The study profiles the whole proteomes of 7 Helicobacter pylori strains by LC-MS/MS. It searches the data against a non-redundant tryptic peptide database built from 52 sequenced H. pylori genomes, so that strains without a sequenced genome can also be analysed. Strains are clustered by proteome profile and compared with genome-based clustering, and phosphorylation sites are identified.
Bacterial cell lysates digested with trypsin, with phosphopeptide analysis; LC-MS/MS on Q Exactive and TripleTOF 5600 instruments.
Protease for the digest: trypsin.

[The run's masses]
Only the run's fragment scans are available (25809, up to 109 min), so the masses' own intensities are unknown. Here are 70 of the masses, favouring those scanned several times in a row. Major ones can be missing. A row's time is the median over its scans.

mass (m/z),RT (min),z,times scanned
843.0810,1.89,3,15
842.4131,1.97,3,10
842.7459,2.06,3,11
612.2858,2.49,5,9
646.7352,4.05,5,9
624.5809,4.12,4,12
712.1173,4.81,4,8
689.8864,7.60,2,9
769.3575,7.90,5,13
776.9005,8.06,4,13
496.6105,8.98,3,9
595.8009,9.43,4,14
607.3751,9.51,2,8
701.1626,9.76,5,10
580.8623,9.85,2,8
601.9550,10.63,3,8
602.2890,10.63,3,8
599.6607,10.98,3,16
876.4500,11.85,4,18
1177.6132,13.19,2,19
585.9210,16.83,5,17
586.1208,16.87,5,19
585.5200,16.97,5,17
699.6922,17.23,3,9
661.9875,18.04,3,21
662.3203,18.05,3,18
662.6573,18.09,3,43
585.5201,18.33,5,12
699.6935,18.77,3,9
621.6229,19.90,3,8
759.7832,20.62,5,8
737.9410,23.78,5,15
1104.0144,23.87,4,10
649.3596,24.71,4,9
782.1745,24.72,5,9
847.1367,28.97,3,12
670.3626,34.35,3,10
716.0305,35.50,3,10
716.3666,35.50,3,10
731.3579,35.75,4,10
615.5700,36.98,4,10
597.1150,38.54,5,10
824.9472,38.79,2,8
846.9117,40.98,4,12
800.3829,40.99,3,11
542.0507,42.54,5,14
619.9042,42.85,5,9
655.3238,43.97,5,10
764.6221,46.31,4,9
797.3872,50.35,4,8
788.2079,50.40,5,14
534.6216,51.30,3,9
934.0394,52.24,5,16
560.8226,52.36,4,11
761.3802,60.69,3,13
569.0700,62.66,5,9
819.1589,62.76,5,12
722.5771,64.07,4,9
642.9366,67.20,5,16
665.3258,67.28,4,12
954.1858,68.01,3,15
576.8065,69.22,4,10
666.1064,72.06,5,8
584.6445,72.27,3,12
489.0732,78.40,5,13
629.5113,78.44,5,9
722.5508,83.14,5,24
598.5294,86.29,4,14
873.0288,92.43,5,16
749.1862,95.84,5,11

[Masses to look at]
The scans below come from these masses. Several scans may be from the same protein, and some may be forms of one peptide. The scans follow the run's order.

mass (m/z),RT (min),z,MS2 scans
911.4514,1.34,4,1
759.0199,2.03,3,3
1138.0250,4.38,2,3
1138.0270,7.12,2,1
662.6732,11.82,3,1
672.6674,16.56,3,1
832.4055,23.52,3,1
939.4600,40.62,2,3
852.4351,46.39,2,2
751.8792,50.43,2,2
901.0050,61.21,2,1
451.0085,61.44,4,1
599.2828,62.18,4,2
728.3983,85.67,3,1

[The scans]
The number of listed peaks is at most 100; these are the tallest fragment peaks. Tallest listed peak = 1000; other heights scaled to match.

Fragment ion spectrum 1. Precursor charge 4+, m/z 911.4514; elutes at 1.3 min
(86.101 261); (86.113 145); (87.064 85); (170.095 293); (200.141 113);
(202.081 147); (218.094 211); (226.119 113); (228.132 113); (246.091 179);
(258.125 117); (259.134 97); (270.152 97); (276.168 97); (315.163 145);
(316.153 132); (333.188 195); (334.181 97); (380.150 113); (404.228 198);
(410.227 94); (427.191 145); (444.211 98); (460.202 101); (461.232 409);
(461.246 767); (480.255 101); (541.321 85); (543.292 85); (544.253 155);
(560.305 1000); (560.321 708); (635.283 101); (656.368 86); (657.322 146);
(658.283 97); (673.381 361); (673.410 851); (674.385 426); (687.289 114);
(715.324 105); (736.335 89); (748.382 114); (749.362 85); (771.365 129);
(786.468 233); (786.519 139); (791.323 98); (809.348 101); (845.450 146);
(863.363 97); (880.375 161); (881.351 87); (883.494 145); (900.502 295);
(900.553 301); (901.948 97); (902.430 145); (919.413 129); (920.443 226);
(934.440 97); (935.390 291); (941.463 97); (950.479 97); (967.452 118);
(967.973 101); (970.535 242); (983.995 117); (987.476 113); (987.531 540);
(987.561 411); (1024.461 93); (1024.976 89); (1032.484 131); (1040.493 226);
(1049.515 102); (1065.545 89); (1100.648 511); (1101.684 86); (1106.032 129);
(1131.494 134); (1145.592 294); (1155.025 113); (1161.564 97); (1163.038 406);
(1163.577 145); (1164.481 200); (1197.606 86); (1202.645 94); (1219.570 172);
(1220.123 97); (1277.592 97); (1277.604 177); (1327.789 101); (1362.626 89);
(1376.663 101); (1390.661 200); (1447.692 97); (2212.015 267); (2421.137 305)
Ranking:
* NMPQNSHAIGNIIGGFM[Oxidation]QANYNLLKNLIVGAGTR - good, 90%
Peak annotations:
- 673.410: y7
- 461.246: y5
- 560.321: y6
- 987.531: y18-H2O²⁺
- 786.468: y8
- 218.094: a2
- 404.228: y4
- 333.188: y3
- 246.091: b2
- 1277.604: b12
- 880.375: b8
- 883.494: y9-NH3
- 1032.484: b10-H2O
- 809.348: b7
- 444.211: y5-NH3
- 791.323: b7-H2O
- 276.168: y2
- 863.363: b8-NH3
- 1447.692: b14
- 656.368: y7-NH3
- 543.292: y6-NH3

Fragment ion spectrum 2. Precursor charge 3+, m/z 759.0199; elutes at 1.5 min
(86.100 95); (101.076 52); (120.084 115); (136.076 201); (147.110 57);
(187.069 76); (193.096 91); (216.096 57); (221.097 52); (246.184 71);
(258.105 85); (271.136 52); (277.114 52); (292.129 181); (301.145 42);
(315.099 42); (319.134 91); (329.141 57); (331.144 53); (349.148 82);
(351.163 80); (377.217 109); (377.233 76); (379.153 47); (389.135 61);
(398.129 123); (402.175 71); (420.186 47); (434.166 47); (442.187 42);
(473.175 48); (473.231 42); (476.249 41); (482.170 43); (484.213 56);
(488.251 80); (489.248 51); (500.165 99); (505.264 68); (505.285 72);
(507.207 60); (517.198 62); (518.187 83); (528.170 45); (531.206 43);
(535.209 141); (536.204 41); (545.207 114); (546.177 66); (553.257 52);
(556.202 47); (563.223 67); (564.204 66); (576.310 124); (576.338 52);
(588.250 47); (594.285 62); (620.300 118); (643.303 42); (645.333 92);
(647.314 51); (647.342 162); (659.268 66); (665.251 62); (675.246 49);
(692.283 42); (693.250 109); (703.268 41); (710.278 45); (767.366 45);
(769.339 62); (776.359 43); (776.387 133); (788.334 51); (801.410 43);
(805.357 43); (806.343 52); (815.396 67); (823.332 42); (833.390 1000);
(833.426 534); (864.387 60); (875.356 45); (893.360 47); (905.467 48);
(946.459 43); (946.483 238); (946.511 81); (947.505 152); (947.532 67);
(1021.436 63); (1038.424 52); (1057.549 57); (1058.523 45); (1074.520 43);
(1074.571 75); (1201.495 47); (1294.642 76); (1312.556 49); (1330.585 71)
Ranking:
* EDNGFFISAGYQIGEAAQMVK - firm, 99%
Peak annotations:
- 833.426: y8
- 136.076: Y immonium
- 292.129: internal-AGY
- 647.342: y6
- 776.387: y7
- 576.310: y5
- 398.129: b4-H2O
- 120.084: F immonium
- 545.207: b5-H2O
- 377.217: y3
- 693.250: b6-NH3
- 349.148: internal-GYQ
- 946.511: y9
- 488.251: y4-NH3
- 1294.642: y12
- 1074.571: y10
- 505.285: y4
- 246.184: y2
- 815.396: y8-H2O
- 546.177: b5-NH3
- 1021.436: b10-NH3
- 1057.549: y10-NH3
- 147.110: y1
- 216.096: internal-SAG
- 331.144: internal-AQM
- 806.343: b7-NH3
- 1312.556: b12-NH3
- 893.360: b8-NH3
- 1201.495: b11
- 420.186: internal-AGYQ
- 434.166: internal-DNGF
- 710.278: b6
- 805.357: b7-H2O

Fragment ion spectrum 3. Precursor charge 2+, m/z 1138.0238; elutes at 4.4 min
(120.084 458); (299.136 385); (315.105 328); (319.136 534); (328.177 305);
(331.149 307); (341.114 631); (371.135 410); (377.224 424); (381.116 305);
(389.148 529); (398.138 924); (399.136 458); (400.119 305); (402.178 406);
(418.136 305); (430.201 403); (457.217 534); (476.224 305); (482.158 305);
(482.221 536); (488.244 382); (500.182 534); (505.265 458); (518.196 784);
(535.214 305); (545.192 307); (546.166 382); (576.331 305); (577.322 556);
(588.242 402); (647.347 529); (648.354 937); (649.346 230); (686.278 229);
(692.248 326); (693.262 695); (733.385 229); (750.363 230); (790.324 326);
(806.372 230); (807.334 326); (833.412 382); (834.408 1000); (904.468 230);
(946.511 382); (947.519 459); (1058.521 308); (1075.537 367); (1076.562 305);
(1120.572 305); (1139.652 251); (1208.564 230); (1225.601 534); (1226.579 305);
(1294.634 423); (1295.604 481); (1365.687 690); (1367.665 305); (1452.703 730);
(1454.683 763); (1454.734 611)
Same neutral mass as scan 2, in a different charge state, but 3 min later. Recurring here: that scan's y3, y6, y8, y9 and y12.
Ranking:
* EDNGFFISAGYQIGEAAQMVK - good, 90%
Peak annotations:
- 1452.703: y14
- 1365.687: y13
- 341.114: b3-H2O
- 319.136: internal-NGF
- 647.347: y6
- 377.224: y3
- 1294.634: y12
- 402.178: internal-AAQM
- 488.244: y4-NH3
- 833.412: y8
- 946.511: y9
- 692.248: b6-H2O
- 545.192: b5-H2O

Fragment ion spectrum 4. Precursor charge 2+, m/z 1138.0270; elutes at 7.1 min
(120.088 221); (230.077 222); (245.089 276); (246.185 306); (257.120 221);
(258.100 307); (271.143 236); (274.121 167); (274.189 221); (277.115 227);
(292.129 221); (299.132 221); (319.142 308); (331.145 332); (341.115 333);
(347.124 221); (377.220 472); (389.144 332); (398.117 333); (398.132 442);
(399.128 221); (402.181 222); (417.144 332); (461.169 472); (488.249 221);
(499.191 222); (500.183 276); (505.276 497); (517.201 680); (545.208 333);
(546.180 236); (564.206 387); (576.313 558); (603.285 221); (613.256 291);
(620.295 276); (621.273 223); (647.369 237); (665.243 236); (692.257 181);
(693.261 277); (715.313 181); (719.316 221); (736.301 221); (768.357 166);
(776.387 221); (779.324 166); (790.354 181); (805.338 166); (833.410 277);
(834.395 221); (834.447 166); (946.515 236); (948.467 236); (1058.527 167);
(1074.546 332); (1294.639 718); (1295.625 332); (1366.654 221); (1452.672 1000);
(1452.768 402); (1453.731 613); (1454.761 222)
The same neutral mass as scan 2, in a different charge state, but 6 min later. The peaks in common include that scan's y2, y3, y4, y5, y7, y8 and y12.
Ranking:
* EDNGFFISAGYQIGEAAQMVK - good, 90%
Peak annotations:
- 1294.639: y12
- 576.313: y5
- 505.276: y4
- 377.220: y3
- 398.132: b4-H2O
- 1074.546: y10
- 246.185: y2
- 833.410: y8
- 546.180: b5-NH3
- 292.129: internal-AGY
- 488.249: y4-NH3
- 776.387: y7
- 692.257: b6-H2O
- 805.338: b7-H2O

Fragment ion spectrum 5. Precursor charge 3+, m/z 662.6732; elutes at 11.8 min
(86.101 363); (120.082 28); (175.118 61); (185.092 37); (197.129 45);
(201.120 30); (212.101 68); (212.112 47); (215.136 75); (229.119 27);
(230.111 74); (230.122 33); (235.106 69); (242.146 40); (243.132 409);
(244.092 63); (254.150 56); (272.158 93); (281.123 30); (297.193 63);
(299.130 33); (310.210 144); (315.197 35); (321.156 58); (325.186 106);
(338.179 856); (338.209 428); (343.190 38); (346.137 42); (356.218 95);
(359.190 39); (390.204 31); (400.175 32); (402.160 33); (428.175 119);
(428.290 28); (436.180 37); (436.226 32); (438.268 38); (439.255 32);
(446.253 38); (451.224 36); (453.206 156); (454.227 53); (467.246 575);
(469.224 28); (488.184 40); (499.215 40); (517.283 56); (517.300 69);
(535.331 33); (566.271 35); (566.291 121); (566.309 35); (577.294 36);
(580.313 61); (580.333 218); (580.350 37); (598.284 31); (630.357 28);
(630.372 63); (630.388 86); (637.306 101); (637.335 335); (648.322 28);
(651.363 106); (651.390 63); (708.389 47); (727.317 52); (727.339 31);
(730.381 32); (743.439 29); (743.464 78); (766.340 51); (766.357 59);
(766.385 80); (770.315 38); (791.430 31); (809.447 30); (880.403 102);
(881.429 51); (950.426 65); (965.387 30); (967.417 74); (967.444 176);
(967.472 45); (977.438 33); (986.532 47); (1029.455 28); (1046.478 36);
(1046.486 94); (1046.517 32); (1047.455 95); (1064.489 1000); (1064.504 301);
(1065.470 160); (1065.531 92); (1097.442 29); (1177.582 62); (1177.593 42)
Ranking:
* ELLELAGT[Dehydrated]LPSNEAIDYR - fair, 80%
* ELLE[Dehydrated]LAGTLPSNEAIDYR - speculative, 10%
Same sequence; the site is what is uncertain.
Peak annotations for the first candidate:
- 338.179: y2
- 467.246: b4-H2O
- 338.209: b3-H2O
- 243.132: b2
- 637.335: y5
- 1064.504: y9
- 580.333: b5-H2O
- 967.444: y8
- 453.206: y3
- 566.291: y4
- 428.175: internal-PSNE
- 325.186: internal-LAGT[Dehydrated]
- 651.363: b6-H2O
- 880.403: y7
- 356.218: b3
- 1047.455: y9-NH3
- 1046.486: y9-H2O
- 766.385: y6
- 215.136: a2
- 212.101: internal-AGT[Dehydrated]
- 950.426: y8-NH3
- 244.092: internal-NE
- 1177.582: y10
- 175.118: y1
- 321.156: y2-NH3
- 254.150: internal-GT[Dehydrated]L
- 708.389: b7-H2O
- 197.129: internal-T[Dehydrated]L
- 499.215: internal-PSNEA
- 185.092: internal-PS
- 436.180: y3-NH3
- 402.160: internal-SNEA
- 791.430: b8-H2O
- 809.447: b8
- 229.119: internal-ID

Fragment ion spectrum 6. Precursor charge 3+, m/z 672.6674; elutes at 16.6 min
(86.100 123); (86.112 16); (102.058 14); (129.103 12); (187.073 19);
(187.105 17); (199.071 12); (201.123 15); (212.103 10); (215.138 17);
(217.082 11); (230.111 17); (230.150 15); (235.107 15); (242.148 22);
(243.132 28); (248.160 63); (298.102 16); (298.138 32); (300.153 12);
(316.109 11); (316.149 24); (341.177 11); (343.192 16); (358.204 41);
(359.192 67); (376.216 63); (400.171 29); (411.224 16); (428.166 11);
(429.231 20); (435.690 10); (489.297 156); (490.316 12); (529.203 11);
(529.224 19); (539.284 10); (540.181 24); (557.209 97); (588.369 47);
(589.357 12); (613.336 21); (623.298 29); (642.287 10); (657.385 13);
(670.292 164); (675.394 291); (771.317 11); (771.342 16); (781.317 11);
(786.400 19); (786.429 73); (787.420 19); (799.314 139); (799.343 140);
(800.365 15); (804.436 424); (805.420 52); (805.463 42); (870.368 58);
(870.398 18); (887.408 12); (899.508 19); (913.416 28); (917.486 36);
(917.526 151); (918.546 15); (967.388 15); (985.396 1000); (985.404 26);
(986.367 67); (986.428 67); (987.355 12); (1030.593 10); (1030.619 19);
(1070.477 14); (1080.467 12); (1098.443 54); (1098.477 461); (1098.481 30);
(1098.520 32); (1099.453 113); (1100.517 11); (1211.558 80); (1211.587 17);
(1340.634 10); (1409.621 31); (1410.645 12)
Ranking:
* AALFDAQDTM[Oxidation]IAYLAKEK at M+1 - tentative, 40%
Peak annotations:
- 376.216: y6²⁺
- 588.369: y5
- 1409.621: b13-H2O
- 918.546: y8-NH3
- 1410.645: b13-NH3
- 129.103: y1-H2O
- 1080.467: b10

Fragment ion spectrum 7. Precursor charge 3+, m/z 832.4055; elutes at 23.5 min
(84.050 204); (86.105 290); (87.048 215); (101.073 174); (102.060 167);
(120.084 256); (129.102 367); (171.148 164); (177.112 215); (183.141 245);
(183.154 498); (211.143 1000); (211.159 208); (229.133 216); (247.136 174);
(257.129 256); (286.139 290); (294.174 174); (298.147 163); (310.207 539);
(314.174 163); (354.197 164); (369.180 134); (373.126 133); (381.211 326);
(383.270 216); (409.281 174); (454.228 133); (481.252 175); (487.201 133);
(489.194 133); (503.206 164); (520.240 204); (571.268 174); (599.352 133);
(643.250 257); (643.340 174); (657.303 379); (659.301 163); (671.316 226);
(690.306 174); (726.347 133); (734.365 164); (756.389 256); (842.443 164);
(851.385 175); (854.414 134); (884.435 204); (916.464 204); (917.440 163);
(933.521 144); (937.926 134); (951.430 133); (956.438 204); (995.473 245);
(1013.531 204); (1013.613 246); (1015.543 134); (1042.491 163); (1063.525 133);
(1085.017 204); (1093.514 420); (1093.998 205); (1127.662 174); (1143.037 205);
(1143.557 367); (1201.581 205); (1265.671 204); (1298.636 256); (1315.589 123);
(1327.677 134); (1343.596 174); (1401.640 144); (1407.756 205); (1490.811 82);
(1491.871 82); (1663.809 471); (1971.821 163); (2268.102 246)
Ranking:
* PLVVVDFAHTTDGMQQVFESFK - good, 90%
Peak annotations:
- 211.143: b2
- 310.207: b3
- 1093.514: y19²⁺
- 129.102: y1-H2O
- 1143.557: y9
- 381.211: y3
- 756.389: y6
- 120.084: F immonium
- 2268.102: y20-NH3
- 995.473: y8-NH3
- 1143.037: y20²⁺
- 884.435: y7
- 1085.017: y19-NH3²⁺
- 294.174: y2
- 409.281: b4
- 1315.589: y11

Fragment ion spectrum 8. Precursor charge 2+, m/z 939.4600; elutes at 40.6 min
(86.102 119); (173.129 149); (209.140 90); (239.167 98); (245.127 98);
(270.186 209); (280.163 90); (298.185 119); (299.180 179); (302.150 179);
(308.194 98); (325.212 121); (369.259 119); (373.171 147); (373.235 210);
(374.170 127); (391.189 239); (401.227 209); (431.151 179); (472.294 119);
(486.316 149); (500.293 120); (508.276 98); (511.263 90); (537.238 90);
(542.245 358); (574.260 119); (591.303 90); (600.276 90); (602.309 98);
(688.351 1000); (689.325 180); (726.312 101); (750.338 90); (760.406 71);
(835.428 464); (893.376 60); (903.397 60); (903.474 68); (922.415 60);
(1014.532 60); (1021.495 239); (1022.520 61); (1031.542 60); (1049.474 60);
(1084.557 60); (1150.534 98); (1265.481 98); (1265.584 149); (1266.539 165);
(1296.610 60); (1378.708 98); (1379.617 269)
Ranking:
* LGVVMLDEWFPSIEDK - firm, 99%
Peak annotations:
- 688.351: y6
- 835.428: y7
- 391.189: y3
- 1021.495: y8
- 270.186: b3
- 1265.584: y10
- 373.171: y3-H2O
- 500.293: b5
- 369.259: b4
- 1150.534: y9
- 511.263: y8²⁺
- 591.303: y5

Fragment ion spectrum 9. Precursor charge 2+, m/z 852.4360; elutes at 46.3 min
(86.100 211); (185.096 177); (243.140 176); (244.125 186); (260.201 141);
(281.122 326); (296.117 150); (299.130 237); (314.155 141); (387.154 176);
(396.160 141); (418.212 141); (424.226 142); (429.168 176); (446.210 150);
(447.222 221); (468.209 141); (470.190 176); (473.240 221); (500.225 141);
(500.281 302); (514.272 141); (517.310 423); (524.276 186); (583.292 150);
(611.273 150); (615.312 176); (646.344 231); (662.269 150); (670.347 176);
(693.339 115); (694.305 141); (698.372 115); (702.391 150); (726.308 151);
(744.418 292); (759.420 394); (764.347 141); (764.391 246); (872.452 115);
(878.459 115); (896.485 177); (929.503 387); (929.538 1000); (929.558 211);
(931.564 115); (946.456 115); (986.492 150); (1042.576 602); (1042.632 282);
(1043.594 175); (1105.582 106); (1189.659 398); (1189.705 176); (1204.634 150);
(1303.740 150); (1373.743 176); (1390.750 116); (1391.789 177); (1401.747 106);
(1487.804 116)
Ranking:
* TDPSNFLGILEQEIK - firm, 99%
Peak annotations:
- 929.538: y8
- 517.310: y4
- 759.420: y6
- 500.281: y4-NH3
- 744.418: y13²⁺
- 1042.632: y9
- 646.344: y5
- 86.100: L/I immonium
- 387.154: internal-EQE
- 1189.705: y10
- 1373.743: y12-NH3
- 446.210: internal-PSNF
- 662.269: b6
- 1303.740: y11
- 260.201: y2
- 1390.750: y12
- 1487.804: y13

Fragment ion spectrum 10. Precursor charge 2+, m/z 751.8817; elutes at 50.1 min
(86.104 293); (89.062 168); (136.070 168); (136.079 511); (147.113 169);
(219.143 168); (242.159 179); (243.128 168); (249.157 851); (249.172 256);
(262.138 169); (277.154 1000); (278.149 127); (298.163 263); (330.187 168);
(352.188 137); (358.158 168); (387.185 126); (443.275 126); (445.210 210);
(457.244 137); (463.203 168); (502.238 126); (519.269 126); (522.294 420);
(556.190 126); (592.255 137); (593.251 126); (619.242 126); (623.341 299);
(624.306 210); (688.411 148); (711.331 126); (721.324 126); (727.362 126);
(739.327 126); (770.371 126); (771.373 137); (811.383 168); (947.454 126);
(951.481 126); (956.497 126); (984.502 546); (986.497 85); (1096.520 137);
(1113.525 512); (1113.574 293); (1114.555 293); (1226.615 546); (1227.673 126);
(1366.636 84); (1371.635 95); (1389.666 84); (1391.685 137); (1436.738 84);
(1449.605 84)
Ranking:
* IYIEDVFTFLDK - firm, 99%
Peak annotations:
- 277.154: b2
- 249.157: a2
- 984.502: y8
- 1226.615: y10
- 1113.525: y9
- 522.294: y4
- 623.341: y5
- 147.113: y1
- 262.138: y2
- 358.158: internal-IED
- 1096.520: y9-NH3

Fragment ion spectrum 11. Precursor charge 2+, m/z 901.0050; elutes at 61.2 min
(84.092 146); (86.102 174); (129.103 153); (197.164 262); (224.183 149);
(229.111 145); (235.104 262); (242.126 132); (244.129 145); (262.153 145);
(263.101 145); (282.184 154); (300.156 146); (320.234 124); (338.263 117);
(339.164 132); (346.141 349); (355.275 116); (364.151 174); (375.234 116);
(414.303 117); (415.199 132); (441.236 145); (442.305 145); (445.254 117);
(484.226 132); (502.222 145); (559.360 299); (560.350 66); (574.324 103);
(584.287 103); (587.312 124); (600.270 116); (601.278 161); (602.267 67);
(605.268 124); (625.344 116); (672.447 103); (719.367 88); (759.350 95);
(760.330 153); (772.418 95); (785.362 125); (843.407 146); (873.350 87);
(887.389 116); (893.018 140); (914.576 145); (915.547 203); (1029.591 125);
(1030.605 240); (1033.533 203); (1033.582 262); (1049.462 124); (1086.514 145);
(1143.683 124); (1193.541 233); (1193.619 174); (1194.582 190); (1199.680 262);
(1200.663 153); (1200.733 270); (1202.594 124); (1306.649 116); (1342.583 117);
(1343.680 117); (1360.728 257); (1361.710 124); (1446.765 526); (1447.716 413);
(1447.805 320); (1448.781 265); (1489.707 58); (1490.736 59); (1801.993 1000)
Ranking:
* KLISC[Carbamidomethyl]GIDELLALISR - firm, 99%
Peak annotations:
- 1446.765: y13
- 559.360: y5
- 1199.680: y11
- 262.153: y2
- 442.305: b4
- 914.576: y8
- 1029.591: y9
- 355.275: b3
- 375.234: y3
- 672.447: y6

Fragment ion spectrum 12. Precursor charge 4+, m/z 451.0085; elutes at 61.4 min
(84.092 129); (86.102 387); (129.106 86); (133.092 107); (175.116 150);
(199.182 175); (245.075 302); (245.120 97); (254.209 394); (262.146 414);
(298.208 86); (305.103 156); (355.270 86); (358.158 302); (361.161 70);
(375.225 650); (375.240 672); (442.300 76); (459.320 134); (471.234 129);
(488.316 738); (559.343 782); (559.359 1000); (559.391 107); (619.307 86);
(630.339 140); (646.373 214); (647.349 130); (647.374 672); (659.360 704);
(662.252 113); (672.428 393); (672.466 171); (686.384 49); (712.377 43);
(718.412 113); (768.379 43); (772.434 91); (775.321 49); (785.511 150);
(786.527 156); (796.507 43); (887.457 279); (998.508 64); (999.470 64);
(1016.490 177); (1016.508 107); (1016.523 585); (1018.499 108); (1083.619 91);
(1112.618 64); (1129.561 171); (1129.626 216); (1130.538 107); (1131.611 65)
The same neutral mass as scan 11, at another charge and at about the same time. Shared peaks include that scan's b3, b4, y2, y3 and y5.
Ranking:
* KLISC[Carbamidomethyl]GIDELLALISR - firm, 99%
Peak annotations:
- 559.359: y5
- 488.316: y4
- 659.360: b6
- 375.240: y3
- 262.146: y2
- 672.428: y6
- 358.158: internal-IDE
- 887.457: b8
- 175.116: y1
- 785.511: y7
- 1016.508: b9
- 245.120: y2-NH3
- 772.434: b7
- 355.270: b3
- 442.300: b4
- 998.508: b9-H2O
- 999.470: b9-NH3

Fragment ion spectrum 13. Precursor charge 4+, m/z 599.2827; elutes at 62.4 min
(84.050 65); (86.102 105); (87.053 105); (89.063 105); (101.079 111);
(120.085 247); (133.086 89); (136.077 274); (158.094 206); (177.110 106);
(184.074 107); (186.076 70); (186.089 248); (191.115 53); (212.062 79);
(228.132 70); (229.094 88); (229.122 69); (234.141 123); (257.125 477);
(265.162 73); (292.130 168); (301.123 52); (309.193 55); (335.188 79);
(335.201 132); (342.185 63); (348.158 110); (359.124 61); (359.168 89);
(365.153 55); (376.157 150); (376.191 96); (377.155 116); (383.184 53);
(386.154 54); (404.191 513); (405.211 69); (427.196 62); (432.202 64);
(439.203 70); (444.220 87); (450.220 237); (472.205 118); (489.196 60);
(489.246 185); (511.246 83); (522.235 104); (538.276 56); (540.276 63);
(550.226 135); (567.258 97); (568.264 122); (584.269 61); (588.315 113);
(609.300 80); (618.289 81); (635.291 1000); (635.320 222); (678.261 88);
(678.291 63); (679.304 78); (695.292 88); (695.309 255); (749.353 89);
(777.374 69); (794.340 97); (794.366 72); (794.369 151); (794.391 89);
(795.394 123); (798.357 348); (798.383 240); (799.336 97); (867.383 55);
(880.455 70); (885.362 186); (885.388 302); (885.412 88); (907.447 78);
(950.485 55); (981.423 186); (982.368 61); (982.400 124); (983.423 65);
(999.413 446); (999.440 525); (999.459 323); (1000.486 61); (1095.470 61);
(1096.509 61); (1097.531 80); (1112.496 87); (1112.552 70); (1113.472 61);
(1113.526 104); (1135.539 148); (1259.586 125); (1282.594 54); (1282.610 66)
Ranking:
* [Carbamidomethyl]-GAAFYQVINNFINSYGQDTSK - fair, 75%
Peak annotations:
- 635.291: y6
- 999.440: y9
- 404.191: b4
- 257.125: b3
- 798.357: y7
- 885.388: y8
- 136.077: Y immonium
- 695.309: b6
- 186.089: b2
- 450.220: y4
- 158.094: a2
- 981.423: y9-H2O
- 489.246: internal-INNF
- 292.130: internal-YQ
- 376.157: internal-NNF
- 1135.539: b10
- 1259.586: y11
- 982.400: y9-NH3
- 234.141: y2
- 87.053: a1
- 567.258: b5
- 794.391: b7
- 1112.496: y10
- 335.188: y3
- 907.447: b8
- 228.132: internal-QV
- 1282.610: b11
- 432.202: y4-H2O
- 678.291: b6-NH3
- 1095.470: y10-NH3
- 1096.509: y19-NH3²⁺
- 867.383: y8-H2O

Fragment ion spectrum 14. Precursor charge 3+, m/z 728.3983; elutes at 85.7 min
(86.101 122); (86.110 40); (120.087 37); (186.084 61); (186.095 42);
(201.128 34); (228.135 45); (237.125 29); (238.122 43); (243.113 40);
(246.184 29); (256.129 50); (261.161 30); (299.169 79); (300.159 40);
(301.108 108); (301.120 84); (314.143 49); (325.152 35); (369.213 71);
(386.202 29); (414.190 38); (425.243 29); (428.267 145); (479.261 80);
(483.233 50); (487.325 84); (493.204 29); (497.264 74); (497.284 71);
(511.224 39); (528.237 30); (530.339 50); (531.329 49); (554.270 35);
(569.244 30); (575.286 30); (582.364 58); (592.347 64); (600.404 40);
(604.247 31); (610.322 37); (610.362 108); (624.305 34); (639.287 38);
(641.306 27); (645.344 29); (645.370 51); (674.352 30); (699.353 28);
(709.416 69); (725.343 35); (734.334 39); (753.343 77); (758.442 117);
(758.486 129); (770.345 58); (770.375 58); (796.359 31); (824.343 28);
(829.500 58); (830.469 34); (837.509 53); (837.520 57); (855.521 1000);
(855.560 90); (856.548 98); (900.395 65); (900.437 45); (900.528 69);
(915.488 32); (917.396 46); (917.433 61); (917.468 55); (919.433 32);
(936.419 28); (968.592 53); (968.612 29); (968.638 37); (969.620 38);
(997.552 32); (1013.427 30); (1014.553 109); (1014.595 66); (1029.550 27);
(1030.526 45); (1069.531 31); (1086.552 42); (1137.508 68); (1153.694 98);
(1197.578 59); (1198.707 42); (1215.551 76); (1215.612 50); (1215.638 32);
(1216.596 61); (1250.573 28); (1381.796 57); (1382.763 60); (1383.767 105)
Ranking:
* ANDLGGLEFLGQLPGTLGALVK - firm, 99%
Peak annotations:
- 855.521: y9
- 428.267: y9²⁺
- 758.486: y8
- 1153.694: y12
- 301.120: b3
- 487.325: y5
- 299.169: internal-LGQ
- 753.343: b8-NH3
- 369.213: internal-LPGT
- 900.395: b9-NH3
- 186.084: b2
- 917.433: b9
- 1197.578: b12-H2O
- 770.375: b8
- 837.520: y9-H2O
- 256.129: internal-PGT
- 1215.612: b12
- 228.135: internal-LGG
- 1030.526: b10
- 600.404: y6
- 511.224: b6-NH3
- 414.190: b4
- 624.305: b7-NH3
- 1069.531: b11-H2O
- 528.237: b6
- 386.202: a4
- 246.184: y2
- 968.612: y10

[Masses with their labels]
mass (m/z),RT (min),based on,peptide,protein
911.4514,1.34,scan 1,NMPQNSHAIGNIIGGFM[Oxidation]QANYNLLKNLIVGAGTR,Heme transporter BhuA (A0AAD1DAA1)
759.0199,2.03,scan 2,EDNGFFISAGYQIGEAAQMVK,Putative Outer membrane protein (A0A6F8EKS1)
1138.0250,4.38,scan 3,EDNGFFISAGYQIGEAAQMVK,Putative Outer membrane protein (A0A6F8EKS1)
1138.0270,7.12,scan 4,EDNGFFISAGYQIGEAAQMVK,Putative Outer membrane protein (A0A6F8EKS1)
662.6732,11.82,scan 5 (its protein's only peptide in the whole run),ELLELAGT[Dehydrated]LPSNEAIDYR (site uncertain),DUF1104 domain-containing protein (A0A7G1HTA1) (rests on one peptide)
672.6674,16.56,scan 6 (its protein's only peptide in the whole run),AALFDAQDTM[Oxidation]IAYLAKEK at M+1 (only a guess),"Ribonuclease R (A0AAW8XEM8), if the peptide is right (rests on one peptide)"
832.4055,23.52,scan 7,PLVVVDFAHTTDGMQQVFESFK,murE
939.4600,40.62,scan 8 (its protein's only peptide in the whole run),LGVVMLDEWFPSIEDK,Uncharacterized protein (A0A060CQR7) (rests on one peptide)
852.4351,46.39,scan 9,TDPSNFLGILEQEIK,Uncharacterized protein (A0A1Q9JCB1)
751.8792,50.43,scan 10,IYIEDVFTFLDK,mboIIM
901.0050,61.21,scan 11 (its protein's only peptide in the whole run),KLISC[Carbamidomethyl]GIDELLALISR,Radical SAM domain-containing protein (A0A377RMW1) (rests on one peptide)
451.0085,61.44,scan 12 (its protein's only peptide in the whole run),KLISC[Carbamidomethyl]GIDELLALISR,Radical SAM domain-containing protein (A0A377RMW1) (rests on one peptide)
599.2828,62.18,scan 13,[Carbamidomethyl]-GAAFYQVINNFINSYGQDTSK (uncertain),"Heme transporter BhuA (A0AAD1DAA1), if the peptide is right"
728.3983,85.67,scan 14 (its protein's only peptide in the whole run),ANDLGGLEFLGQLPGTLGALVK,murB (rests on one peptide)